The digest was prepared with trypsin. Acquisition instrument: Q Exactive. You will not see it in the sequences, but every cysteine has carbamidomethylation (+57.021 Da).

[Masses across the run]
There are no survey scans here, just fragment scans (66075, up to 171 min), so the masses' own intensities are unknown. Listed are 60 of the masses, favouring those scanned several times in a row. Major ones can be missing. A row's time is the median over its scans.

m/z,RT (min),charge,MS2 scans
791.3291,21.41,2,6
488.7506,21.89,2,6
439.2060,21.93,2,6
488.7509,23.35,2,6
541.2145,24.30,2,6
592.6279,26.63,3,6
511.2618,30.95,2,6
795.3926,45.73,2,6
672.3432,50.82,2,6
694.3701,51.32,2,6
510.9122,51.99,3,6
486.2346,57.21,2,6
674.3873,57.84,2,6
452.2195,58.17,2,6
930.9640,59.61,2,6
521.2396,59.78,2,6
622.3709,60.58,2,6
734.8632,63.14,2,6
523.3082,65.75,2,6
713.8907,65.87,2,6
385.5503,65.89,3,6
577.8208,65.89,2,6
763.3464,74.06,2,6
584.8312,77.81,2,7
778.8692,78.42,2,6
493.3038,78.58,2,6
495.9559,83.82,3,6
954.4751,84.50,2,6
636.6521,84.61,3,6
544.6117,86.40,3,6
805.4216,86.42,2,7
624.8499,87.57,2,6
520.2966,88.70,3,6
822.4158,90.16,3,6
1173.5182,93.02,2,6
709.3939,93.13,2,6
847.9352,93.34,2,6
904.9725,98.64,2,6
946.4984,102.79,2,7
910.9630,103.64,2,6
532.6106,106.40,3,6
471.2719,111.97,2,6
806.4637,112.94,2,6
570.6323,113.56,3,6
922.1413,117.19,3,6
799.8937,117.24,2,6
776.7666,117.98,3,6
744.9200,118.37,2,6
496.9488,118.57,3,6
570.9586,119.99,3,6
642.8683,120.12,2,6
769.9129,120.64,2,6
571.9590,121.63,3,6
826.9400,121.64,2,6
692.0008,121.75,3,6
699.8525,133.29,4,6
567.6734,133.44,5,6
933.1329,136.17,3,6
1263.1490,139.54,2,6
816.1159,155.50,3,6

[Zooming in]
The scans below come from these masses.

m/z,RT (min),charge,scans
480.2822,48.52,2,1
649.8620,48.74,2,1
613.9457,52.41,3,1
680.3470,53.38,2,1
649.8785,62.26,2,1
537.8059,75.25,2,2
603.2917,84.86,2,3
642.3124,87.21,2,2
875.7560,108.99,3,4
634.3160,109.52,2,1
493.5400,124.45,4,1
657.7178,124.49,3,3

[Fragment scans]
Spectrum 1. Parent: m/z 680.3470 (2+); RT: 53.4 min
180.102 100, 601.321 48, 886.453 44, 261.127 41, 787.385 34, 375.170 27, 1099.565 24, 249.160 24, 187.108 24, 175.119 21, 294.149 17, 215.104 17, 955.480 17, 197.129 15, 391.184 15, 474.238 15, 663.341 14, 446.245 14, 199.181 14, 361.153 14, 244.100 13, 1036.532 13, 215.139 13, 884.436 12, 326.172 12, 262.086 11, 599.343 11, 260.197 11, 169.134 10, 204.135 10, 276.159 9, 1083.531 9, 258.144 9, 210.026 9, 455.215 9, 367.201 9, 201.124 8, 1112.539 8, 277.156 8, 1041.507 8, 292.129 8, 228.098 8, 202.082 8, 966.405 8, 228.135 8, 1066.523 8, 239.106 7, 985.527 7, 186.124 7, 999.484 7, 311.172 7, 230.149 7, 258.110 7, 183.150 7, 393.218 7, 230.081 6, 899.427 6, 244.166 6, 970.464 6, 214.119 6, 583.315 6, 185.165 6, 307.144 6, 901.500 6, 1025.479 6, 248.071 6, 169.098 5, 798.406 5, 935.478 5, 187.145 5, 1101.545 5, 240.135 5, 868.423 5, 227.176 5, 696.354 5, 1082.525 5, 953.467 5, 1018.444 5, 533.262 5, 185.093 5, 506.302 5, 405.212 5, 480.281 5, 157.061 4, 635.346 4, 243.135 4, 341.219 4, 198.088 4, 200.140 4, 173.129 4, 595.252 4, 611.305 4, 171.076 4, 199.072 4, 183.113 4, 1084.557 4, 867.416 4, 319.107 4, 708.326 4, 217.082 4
Peak assignments: 276.159 (y2); 391.184 (y3); 601.321 (y5); 787.385 (y7); 886.453 (y8); 985.527 (y9); 1099.565 (y10); 261.127 (b2); 375.170 (b3); 474.238 (b4); 258.144 (y2-H2O); 583.315 (y5-H2O); 197.129 (b2-CH4SO); 311.172 (b3-CH4SO); 1066.523 (b10-H2O); 446.245 (a4); 326.172 (internal-PID); 361.153 (internal-M[Oxidation]NV); 455.215 (internal-EPID)
Hits:
1. IM[Oxidation]NVVGEPIDEK	0.99

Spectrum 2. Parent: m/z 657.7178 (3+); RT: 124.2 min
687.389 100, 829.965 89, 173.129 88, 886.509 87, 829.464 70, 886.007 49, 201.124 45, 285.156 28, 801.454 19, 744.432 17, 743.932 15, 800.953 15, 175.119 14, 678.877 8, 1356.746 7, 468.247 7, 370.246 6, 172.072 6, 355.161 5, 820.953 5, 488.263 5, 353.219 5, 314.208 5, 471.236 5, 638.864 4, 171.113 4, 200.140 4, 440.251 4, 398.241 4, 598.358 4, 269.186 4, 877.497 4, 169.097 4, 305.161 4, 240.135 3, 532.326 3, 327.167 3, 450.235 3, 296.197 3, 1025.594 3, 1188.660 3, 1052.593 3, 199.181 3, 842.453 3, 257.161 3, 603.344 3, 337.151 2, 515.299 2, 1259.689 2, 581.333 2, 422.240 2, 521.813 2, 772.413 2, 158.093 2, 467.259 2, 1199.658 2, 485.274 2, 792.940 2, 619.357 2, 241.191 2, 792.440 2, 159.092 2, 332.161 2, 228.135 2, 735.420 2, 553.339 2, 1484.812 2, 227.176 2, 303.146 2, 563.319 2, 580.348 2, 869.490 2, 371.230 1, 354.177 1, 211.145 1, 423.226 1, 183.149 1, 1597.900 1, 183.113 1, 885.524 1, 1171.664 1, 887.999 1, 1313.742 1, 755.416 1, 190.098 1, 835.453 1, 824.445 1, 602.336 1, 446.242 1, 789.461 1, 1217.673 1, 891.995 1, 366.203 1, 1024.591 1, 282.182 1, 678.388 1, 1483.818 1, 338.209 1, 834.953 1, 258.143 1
Peak assignments: 175.119 (y1); 532.326 (y4); 619.357 (y5); 789.461 (y7); 886.509 (y8); 521.813 (y9^2+); 603.344 (y10^2+); 638.864 (y11^2+); 687.389 (y12^2+); 743.932 (y13^2+); 800.953 (y14^2+); 829.464 (y15^2+); 886.007 (y16^2+); 201.124 (b2); 314.208 (b3); 371.230 (b4); 485.274 (b5); 598.358 (b6); 158.093 (y1-NH3); 305.161 (y2-NH3); 515.299 (y4-NH3); 602.336 (y5-NH3); 869.490 (y8-NH3); 1025.594 (y9-NH3); 1188.660 (y10-NH3); 1259.689 (y11-NH3); 1356.746 (y12-NH3); 678.877 (y12-NH3^2+); 735.420 (y13-NH3^2+); 792.440 (y14-NH3^2+); 820.953 (y15-NH3^2+); 877.497 (y16-NH3^2+); 183.113 (b2-H2O); 296.197 (b3-H2O); 353.219 (b4-H2O); 467.259 (b5-H2O); 468.247 (b5-NH3); 580.348 (b6-H2O); 581.333 (b6-NH3); 678.388 (b7-NH3); 173.129 (a2); 169.097 (internal-PA); 171.113 (internal-LG); 172.072 (internal-GN); 183.149 (internal-LP-CO); 199.181 (internal-LL-CO); 200.140 (internal-NL-CO); 211.145 (internal-LP); 227.176 (internal-LL); 228.135 (internal-NL); 240.135 (internal-GIS-H2O); 258.143 (internal-GIS); 282.182 (internal-LPA); 285.156 (internal-LGN); 332.161 (internal-PAY); 398.241 (internal-LLGN); 488.263 (internal-PAYR); 744.432 (y13^2+ 13C); 792.940 (y14-NH3^2+ 13C); 801.454 (y14^2+ 13C); 829.965 (y15^2+ 13C)
Hits:
1. SLLGNLPAYRPGISPLFR	0.99

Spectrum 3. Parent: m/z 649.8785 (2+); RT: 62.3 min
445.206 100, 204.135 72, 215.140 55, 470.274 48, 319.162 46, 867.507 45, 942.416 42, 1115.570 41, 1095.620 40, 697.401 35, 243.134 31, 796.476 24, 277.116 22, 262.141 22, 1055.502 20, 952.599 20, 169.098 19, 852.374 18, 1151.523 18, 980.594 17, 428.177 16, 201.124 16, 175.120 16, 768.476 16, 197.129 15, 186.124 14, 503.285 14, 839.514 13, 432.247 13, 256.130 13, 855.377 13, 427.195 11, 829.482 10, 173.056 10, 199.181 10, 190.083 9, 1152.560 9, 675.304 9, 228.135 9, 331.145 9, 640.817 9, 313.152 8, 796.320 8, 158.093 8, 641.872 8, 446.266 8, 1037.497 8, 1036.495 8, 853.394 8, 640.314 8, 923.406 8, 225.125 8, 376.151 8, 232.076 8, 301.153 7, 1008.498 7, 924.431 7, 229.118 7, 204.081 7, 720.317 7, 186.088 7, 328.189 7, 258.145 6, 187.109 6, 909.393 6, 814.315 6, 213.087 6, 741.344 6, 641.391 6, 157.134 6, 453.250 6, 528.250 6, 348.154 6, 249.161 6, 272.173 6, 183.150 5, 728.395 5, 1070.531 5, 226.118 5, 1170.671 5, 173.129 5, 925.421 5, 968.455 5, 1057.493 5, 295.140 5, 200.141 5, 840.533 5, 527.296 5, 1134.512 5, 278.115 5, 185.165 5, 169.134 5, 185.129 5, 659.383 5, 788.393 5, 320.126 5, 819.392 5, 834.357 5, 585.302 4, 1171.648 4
Peak assignments: 204.135 (y2); 319.162 (y3); 432.247 (y4); 503.285 (y5); 829.482 (y9); 470.274 (b4); 527.296 (b5); 697.401 (b7); 796.476 (b8); 867.507 (b9); 980.594 (b10); 1095.620 (b11); 186.124 (y2-H2O); 187.109 (y2-NH3); 301.153 (y3-H2O); 453.250 (b4-NH3); 768.476 (a8); 839.514 (a9); 952.599 (a10); 228.135 (internal-GLG)
Hits:
1. RVVDGLGVAIDGK	0.99

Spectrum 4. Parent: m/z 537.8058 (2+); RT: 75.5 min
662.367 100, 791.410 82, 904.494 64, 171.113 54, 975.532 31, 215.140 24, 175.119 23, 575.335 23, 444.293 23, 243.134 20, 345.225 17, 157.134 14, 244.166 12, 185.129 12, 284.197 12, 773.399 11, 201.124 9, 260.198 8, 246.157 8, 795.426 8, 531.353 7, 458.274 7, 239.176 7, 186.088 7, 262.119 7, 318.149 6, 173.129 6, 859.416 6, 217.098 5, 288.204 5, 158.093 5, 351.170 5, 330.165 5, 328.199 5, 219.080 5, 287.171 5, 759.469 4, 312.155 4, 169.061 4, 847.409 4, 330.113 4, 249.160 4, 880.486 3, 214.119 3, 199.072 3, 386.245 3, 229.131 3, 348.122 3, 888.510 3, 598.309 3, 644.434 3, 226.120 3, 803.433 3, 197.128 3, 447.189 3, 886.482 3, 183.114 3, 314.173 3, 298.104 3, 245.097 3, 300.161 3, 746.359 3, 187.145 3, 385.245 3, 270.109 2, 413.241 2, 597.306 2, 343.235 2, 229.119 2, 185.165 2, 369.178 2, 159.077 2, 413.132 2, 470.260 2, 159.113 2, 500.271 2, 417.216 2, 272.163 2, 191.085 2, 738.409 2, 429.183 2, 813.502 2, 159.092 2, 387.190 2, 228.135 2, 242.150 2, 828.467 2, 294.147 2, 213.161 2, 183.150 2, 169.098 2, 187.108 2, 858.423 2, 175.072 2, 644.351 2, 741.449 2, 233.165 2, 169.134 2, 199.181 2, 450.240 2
Peak assignments: 175.119 (y1); 246.157 (y2); 345.225 (y3); 444.293 (y4); 575.335 (y5); 662.367 (y6); 791.410 (y7); 904.494 (y8); 975.532 (y9); 171.113 (b2); 284.197 (b3); 413.241 (b4); 500.271 (b5); 158.093 (y1-NH3); 229.131 (y2-NH3); 328.199 (y3-NH3); 644.351 (y6-H2O); 773.399 (y7-H2O); 886.482 (y8-H2O); 385.245 (a4); 157.134 (internal-AL-CO); 185.129 (internal-AL); 191.085 (internal-SM-CO); 215.140 (internal-LE-CO); 219.080 (internal-SM); 243.134 (internal-LE); 312.155 (internal-LES-H2O); 314.173 (internal-ALE); 318.149 (internal-SMV); 330.113 (internal-ESM-H2O); 330.165 (internal-LES); 348.122 (internal-ESM); 417.216 (internal-SMVV); 447.189 (internal-ESMV)
Hits:
1. VALESMVVAR	0.99

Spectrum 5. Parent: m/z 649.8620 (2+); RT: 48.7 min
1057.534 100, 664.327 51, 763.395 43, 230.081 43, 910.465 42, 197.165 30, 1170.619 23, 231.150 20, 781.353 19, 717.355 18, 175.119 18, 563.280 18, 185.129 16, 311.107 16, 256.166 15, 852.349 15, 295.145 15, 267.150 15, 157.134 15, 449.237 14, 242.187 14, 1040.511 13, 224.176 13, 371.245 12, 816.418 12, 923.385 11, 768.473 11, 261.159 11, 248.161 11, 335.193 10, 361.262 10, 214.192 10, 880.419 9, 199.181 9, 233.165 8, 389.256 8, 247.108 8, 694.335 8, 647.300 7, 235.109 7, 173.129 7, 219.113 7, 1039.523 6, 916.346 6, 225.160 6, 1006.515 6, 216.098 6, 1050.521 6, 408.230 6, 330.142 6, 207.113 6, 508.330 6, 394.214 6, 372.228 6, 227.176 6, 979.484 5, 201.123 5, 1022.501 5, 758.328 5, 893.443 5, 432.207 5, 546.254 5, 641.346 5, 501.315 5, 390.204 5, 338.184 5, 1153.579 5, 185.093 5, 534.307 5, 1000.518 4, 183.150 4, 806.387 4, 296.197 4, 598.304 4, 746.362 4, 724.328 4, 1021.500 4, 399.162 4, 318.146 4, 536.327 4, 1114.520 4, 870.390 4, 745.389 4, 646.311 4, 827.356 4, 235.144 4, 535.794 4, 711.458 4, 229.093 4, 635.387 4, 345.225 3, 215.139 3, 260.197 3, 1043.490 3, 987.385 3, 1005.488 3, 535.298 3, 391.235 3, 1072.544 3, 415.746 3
Peak assignments: 248.161 (y2); 335.193 (y3); 449.237 (y4); 563.280 (y5); 664.327 (y6); 763.395 (y7); 910.465 (y8); 1057.534 (y9); 1170.619 (y10); 242.187 (b2); 389.256 (b3); 536.327 (b4); 635.387 (b5); 432.207 (y4-NH3); 546.254 (y5-NH3); 646.311 (y6-H2O); 647.300 (y6-NH3); 745.389 (y7-H2O); 746.362 (y7-NH3); 893.443 (y8-NH3); 1039.523 (y9-H2O); 1040.511 (y9-NH3); 224.176 (b2-H2O); 225.160 (b2-NH3); 371.245 (b3-H2O); 372.228 (b3-NH3); 214.192 (a2); 361.262 (a3); 508.330 (a4); 641.346 (parent-NH3^2+); 173.129 (internal-VT-CO); 201.123 (internal-VT); 216.098 (internal-TN); 229.093 (internal-NN); 233.165 (internal-IF-CO); 261.159 (internal-IF); 267.150 (internal-FF-CO); 295.145 (internal-FF); 330.142 (internal-TNN); 394.214 (internal-FFV); 408.230 (internal-IFF)
Hits:
1. KIFFVTNNSTK	0.99

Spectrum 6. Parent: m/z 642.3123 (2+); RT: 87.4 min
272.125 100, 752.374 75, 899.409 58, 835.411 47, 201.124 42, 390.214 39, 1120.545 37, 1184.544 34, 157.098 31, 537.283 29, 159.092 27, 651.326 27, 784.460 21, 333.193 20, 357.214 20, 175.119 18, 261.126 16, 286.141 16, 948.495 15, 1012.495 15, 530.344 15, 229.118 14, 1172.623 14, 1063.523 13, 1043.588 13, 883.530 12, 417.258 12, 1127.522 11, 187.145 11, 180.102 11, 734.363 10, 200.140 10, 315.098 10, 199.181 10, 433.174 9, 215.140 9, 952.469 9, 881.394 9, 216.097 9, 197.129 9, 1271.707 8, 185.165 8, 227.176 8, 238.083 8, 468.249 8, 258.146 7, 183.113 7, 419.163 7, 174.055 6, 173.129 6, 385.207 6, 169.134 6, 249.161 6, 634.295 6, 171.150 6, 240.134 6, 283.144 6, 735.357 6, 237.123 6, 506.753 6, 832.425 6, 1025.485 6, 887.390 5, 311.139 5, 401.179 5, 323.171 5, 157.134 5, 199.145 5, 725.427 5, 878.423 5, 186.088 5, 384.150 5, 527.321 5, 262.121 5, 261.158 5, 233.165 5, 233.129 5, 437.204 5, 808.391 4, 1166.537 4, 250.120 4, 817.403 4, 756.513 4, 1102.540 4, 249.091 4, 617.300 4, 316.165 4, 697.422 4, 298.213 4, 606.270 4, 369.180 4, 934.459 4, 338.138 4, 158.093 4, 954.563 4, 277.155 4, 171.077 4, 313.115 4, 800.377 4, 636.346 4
Peak assignments: 899.409 (y9); 1012.495 (y10); 506.753 (y10^2+); 1127.522 (y11); 1184.544 (y12); 157.098 (b2); 272.125 (b3); 385.207 (b4); 881.394 (y9-H2O); 1166.537 (y12-H2O); 357.214 (a4); 286.141 (internal-GDL)
Hits:
1. VGDLSSAIM[Dioxidation]GSSK	0.30
2. something else	0.70

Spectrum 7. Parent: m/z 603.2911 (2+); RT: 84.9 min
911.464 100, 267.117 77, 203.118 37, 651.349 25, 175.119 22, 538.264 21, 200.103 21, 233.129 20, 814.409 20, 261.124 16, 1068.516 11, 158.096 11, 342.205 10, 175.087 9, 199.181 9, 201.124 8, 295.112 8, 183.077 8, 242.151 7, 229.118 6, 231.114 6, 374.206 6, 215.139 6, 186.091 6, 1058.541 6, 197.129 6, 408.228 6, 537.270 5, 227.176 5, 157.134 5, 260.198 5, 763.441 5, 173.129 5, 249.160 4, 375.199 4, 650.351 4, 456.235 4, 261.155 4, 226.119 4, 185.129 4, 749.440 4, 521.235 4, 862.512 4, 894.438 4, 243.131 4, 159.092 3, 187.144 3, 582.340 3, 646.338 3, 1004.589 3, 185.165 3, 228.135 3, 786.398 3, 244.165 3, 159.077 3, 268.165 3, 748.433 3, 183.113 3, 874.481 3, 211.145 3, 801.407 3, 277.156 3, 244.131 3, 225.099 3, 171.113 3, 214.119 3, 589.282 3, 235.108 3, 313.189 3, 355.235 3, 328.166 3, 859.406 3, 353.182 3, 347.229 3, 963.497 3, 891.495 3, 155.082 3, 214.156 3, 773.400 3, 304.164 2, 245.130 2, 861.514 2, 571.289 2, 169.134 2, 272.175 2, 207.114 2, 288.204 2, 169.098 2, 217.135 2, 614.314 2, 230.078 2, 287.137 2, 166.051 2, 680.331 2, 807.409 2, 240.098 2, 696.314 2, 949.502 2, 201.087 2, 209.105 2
Peak assignments: 175.119 (y1); 304.164 (y2); 375.199 (y3); 538.264 (y4); 651.349 (y5); 814.409 (y6); 911.464 (y7); 456.235 (y7^2+); 1058.541 (y8); 295.112 (b2); 287.137 (y2-NH3); 521.235 (y4-NH3); 261.124 (y4-NH3^2+); 894.438 (y7-NH3); 231.114 (b2-CH4SO); 328.166 (b3-CH4SO); 267.117 (a2); 571.289 (parent-CH4SO^2+); 183.077 (internal-AE-H2O); 201.087 (internal-AE); 207.114 (internal-YA-CO); 217.135 (internal-FP-CO); 235.108 (internal-YA); 245.130 (internal-FP); 249.160 (internal-YI-CO); 277.156 (internal-YI); 374.206 (internal-PYI); 537.270 (internal-PYIY)
Hits:
1. M[Oxidation]FPYIYAER	0.99

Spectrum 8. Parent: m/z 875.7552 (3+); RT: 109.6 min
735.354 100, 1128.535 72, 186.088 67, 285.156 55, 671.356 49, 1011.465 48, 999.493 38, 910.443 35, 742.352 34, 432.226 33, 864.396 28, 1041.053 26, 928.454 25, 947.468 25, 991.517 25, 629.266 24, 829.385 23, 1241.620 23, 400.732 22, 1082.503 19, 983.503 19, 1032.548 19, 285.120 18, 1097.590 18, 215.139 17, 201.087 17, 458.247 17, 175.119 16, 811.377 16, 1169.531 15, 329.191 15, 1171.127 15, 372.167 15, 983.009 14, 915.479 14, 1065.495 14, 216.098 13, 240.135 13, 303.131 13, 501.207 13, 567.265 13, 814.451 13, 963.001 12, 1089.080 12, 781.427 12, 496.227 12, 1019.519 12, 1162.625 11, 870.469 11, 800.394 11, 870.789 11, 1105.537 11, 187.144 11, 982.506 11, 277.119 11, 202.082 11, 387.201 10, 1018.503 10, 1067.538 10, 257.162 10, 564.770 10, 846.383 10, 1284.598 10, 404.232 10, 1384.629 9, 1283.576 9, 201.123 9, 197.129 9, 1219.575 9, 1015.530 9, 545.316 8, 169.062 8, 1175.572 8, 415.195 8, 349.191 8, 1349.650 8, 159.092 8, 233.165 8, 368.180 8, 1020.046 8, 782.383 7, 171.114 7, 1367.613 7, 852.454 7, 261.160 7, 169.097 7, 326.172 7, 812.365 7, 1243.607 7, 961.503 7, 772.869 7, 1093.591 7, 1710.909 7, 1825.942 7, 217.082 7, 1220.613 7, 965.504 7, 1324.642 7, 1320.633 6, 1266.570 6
Peak assignments: 349.191 (y3); 567.265 (y5); 735.354 (y7); 368.180 (y7^2+); 864.396 (y8); 1011.465 (y9); 1082.503 (y10); 1169.531 (y11); 1283.576 (y12); 1384.629 (y13); 372.167 (b3); 501.207 (b4); 629.266 (b5); 742.352 (b6); 829.385 (b7); 415.195 (b7^2+); 928.454 (b8); 999.493 (b9); 1128.535 (b10); 564.770 (b10^2+); 1241.620 (b11); 201.123 (y2-NH3); 846.383 (y8-H2O); 811.377 (b7-H2O); 812.365 (b7-NH3); 910.443 (b8-H2O); 169.097 (internal-PA); 171.114 (internal-VA); 187.144 (internal-IT-CO); 197.129 (internal-IT-H2O); 201.087 (internal-AE); 202.082 (internal-NS); 215.139 (internal-IT); 216.098 (internal-TN); 277.119 (internal-FE); 285.120 (internal-TNS-H2O); 303.131 (internal-TNS)
Hits:
1. AFH[Oxidation]EQLSVAEITNSAFEPASMMAK	0.70
2. something else	0.30

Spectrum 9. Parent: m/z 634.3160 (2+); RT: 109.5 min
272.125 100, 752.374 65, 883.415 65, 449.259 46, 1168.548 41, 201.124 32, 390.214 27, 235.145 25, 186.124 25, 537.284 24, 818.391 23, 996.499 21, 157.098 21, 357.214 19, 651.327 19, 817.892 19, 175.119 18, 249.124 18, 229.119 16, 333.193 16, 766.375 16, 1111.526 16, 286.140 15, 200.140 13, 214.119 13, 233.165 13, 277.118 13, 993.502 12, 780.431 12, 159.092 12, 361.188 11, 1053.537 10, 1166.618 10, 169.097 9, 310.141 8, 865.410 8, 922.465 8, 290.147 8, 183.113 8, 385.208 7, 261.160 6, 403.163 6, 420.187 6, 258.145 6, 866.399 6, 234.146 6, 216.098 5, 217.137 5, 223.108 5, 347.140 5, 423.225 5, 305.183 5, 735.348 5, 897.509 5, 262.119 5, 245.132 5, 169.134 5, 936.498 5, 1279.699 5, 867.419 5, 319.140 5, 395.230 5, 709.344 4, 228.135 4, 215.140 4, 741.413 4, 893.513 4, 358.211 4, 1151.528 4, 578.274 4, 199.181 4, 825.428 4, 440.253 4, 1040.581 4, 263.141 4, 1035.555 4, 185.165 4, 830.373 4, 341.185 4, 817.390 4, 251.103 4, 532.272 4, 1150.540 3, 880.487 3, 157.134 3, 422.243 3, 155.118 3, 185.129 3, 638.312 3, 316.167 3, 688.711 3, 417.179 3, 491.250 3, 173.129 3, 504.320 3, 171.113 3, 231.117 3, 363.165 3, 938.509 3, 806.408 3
Peak assignments: 234.146 (y2); 638.312 (y6); 709.344 (y7); 883.415 (y9); 996.499 (y10); 1111.526 (y11); 1168.548 (y12); 157.098 (b2); 272.125 (b3); 385.208 (b4); 865.410 (y9-H2O); 866.399 (y9-NH3); 1150.540 (y12-H2O); 1151.528 (y12-NH3); 357.214 (a4); 286.140 (internal-GDL)
Hits:
1. VGDLSSAIM[Oxidation]GSSK	0.85
2. something else	0.15

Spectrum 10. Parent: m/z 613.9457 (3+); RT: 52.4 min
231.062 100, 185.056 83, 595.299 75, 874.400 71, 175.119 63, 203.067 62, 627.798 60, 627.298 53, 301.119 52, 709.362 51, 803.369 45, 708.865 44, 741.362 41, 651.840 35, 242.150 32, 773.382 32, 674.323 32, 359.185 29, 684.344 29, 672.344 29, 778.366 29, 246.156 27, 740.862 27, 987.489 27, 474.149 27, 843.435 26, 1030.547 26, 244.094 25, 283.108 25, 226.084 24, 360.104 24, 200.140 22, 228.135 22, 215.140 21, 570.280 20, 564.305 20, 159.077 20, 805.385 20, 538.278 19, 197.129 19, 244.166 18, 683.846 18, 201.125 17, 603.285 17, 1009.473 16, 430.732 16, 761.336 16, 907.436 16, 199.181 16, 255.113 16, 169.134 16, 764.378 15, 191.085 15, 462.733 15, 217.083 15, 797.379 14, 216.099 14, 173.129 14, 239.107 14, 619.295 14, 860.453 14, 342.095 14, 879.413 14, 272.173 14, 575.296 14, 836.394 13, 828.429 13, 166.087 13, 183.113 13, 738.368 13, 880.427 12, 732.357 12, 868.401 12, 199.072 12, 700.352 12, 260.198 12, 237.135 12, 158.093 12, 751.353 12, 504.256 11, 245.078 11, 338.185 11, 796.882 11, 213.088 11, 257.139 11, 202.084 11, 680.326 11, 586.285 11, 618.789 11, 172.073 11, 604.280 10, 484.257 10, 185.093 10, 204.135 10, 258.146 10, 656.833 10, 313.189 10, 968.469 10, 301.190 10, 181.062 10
Peak assignments: 175.119 (y1); 680.326 (y4); 462.733 (y6^2+); 570.280 (y8^2+); 627.298 (y9^2+); 683.846 (y10^2+); 740.862 (y11^2+); 805.385 (y12^2+); 231.062 (b2); 360.104 (b3); 474.149 (b4); 158.093 (y1-NH3); 359.185 (y2-H2O); 860.453 (y6-CH4SO); 907.436 (y6-NH3); 430.732 (y6-CH4SO^2+); 538.278 (y8-CH4SO^2+); 595.299 (y9-CH4SO^2+); 618.789 (y9-NH3^2+); 651.840 (y10-CH4SO^2+); 708.865 (y11-CH4SO^2+); 732.357 (y11-NH3^2+); 773.382 (y12-CH4SO^2+); 342.095 (b3-H2O); 203.067 (a2); 619.295 (y9-NH3^2+ 13C); 627.798 (y9^2+ 13C); 684.344 (y10^2+ 13C); 709.362 (y11-CH4SO^2+ 13C); 741.362 (y11^2+ 13C)
Hits:
1. DDENINSQPFM[Oxidation]RW[Oxidation]R	0.60
2. DDENINSQP[Oxidation]FM[Oxidation]RWR	0.05
3. something else	0.35
The doubt is over which residue is modified.

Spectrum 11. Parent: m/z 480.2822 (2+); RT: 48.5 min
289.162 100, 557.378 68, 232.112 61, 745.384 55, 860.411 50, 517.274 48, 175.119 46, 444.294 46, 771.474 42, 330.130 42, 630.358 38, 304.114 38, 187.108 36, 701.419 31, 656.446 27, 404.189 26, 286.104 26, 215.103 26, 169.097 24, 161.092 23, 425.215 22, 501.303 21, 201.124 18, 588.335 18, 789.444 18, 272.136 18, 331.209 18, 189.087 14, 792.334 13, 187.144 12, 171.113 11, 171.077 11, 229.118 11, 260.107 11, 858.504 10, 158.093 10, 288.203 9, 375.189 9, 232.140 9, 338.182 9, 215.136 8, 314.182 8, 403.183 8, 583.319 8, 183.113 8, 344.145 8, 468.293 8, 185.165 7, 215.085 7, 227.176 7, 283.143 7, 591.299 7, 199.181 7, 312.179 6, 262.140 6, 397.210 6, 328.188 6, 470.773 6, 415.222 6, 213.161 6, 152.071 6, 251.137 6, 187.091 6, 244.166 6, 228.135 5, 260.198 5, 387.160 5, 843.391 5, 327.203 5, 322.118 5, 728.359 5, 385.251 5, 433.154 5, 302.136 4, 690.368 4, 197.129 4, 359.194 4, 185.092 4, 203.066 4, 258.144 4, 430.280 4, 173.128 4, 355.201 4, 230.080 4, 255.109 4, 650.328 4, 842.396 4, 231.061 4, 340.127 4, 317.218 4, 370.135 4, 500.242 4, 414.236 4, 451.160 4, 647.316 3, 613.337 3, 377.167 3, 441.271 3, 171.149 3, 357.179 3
Peak assignments: 175.119 (y1); 232.140 (y2); 331.209 (y3); 444.294 (y4); 557.378 (y5); 656.446 (y6); 771.474 (y7); 858.504 (y8); 189.087 (b2); 304.114 (b3); 403.183 (b4); 158.093 (y1-NH3); 314.182 (y3-NH3); 171.077 (b2-H2O); 286.104 (b3-H2O); 161.092 (a2); 375.189 (a4); 302.136 (internal-SDV); 328.188 (internal-DVI); 415.222 (internal-SDVI); 441.271 (internal-DVII)
Hits:
1. TSDVIIVGR	0.99

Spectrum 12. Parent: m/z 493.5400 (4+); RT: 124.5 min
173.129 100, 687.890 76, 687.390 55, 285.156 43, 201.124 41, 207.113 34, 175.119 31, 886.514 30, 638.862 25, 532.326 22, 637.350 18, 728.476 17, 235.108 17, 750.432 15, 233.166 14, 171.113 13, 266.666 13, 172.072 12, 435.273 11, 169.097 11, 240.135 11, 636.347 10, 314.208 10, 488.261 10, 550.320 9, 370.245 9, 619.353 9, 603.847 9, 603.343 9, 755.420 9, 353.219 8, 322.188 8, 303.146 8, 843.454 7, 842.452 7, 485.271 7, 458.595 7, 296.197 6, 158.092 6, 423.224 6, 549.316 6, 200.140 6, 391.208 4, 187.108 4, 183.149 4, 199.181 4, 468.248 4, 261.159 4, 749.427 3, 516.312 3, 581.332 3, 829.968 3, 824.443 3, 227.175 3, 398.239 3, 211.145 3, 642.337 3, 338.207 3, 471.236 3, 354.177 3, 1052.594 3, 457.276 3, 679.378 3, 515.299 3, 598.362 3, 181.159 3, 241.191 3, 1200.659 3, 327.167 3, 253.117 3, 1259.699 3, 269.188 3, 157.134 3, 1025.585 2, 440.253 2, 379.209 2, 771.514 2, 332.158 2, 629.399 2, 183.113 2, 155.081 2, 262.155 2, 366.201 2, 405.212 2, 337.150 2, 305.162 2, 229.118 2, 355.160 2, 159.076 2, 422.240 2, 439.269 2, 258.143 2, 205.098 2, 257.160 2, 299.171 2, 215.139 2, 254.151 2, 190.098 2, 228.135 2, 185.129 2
Same neutral mass as scan 2, in a different charge state and at about the same time. Recurring here: scan 2's b6, y1, y4, y5, y8, y10^2+, y11^2+ and y12^2+.
Peak assignments: 175.119 (y1); 322.188 (y2); 435.273 (y3); 532.326 (y4); 266.666 (y4^2+); 619.353 (y5); 886.514 (y8); 603.343 (y10^2+); 638.862 (y11^2+); 687.390 (y12^2+); 458.595 (y12^3+); 201.124 (b2); 314.208 (b3); 485.271 (b5); 598.362 (b6); 158.092 (y1-NH3); 305.162 (y2-NH3); 515.299 (y4-NH3); 1025.585 (y9-NH3); 1259.699 (y11-NH3); 183.113 (b2-H2O); 296.197 (b3-H2O); 353.219 (b4-H2O); 468.248 (b5-NH3); 581.332 (b6-NH3); 749.427 (b8-NH3); 173.129 (a2); 457.276 (a5); 155.081 (internal-PG); 169.097 (internal-PA); 171.113 (internal-LG); 172.072 (internal-GN); 183.149 (internal-LP-CO); 199.181 (internal-LL-CO); 200.140 (internal-NL-CO); 207.113 (internal-AY-CO); 211.145 (internal-LP); 227.175 (internal-LL); 228.135 (internal-NL); 233.166 (internal-LF-CO); 235.108 (internal-AY); 240.135 (internal-GIS-H2O); 258.143 (internal-GIS); 261.159 (internal-LF); 285.156 (internal-LGN); 332.158 (internal-PAY); 391.208 (internal-AYR); 398.239 (internal-LLGN); 488.261 (internal-PAYR); 642.337 (internal-PAYRPG); 603.847 (y10^2+ 13C); 687.890 (y12^2+ 13C)
Hits:
1. SLLGNLPAYRPGISPLFR	0.99

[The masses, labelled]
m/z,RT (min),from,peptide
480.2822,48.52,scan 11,TSDVIIVGR
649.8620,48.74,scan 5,KIFFVTNNSTK
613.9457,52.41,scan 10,DDENINSQPFM[Oxidation]RW[Oxidation]R (uncertain)
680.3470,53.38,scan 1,IM[Oxidation]NVVGEPIDEK
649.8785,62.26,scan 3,RVVDGLGVAIDGK
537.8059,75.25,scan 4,VALESMVVAR
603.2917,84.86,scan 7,M[Oxidation]FPYIYAER
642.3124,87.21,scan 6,VGDLSSAIM[Dioxidation]GSSK (only a guess)
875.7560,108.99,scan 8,AFH[Oxidation]EQLSVAEITNSAFEPASMMAK (uncertain)
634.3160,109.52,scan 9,VGDLSSAIM[Oxidation]GSSK
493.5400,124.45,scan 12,SLLGNLPAYRPGISPLFR
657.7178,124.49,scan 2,SLLGNLPAYRPGISPLFR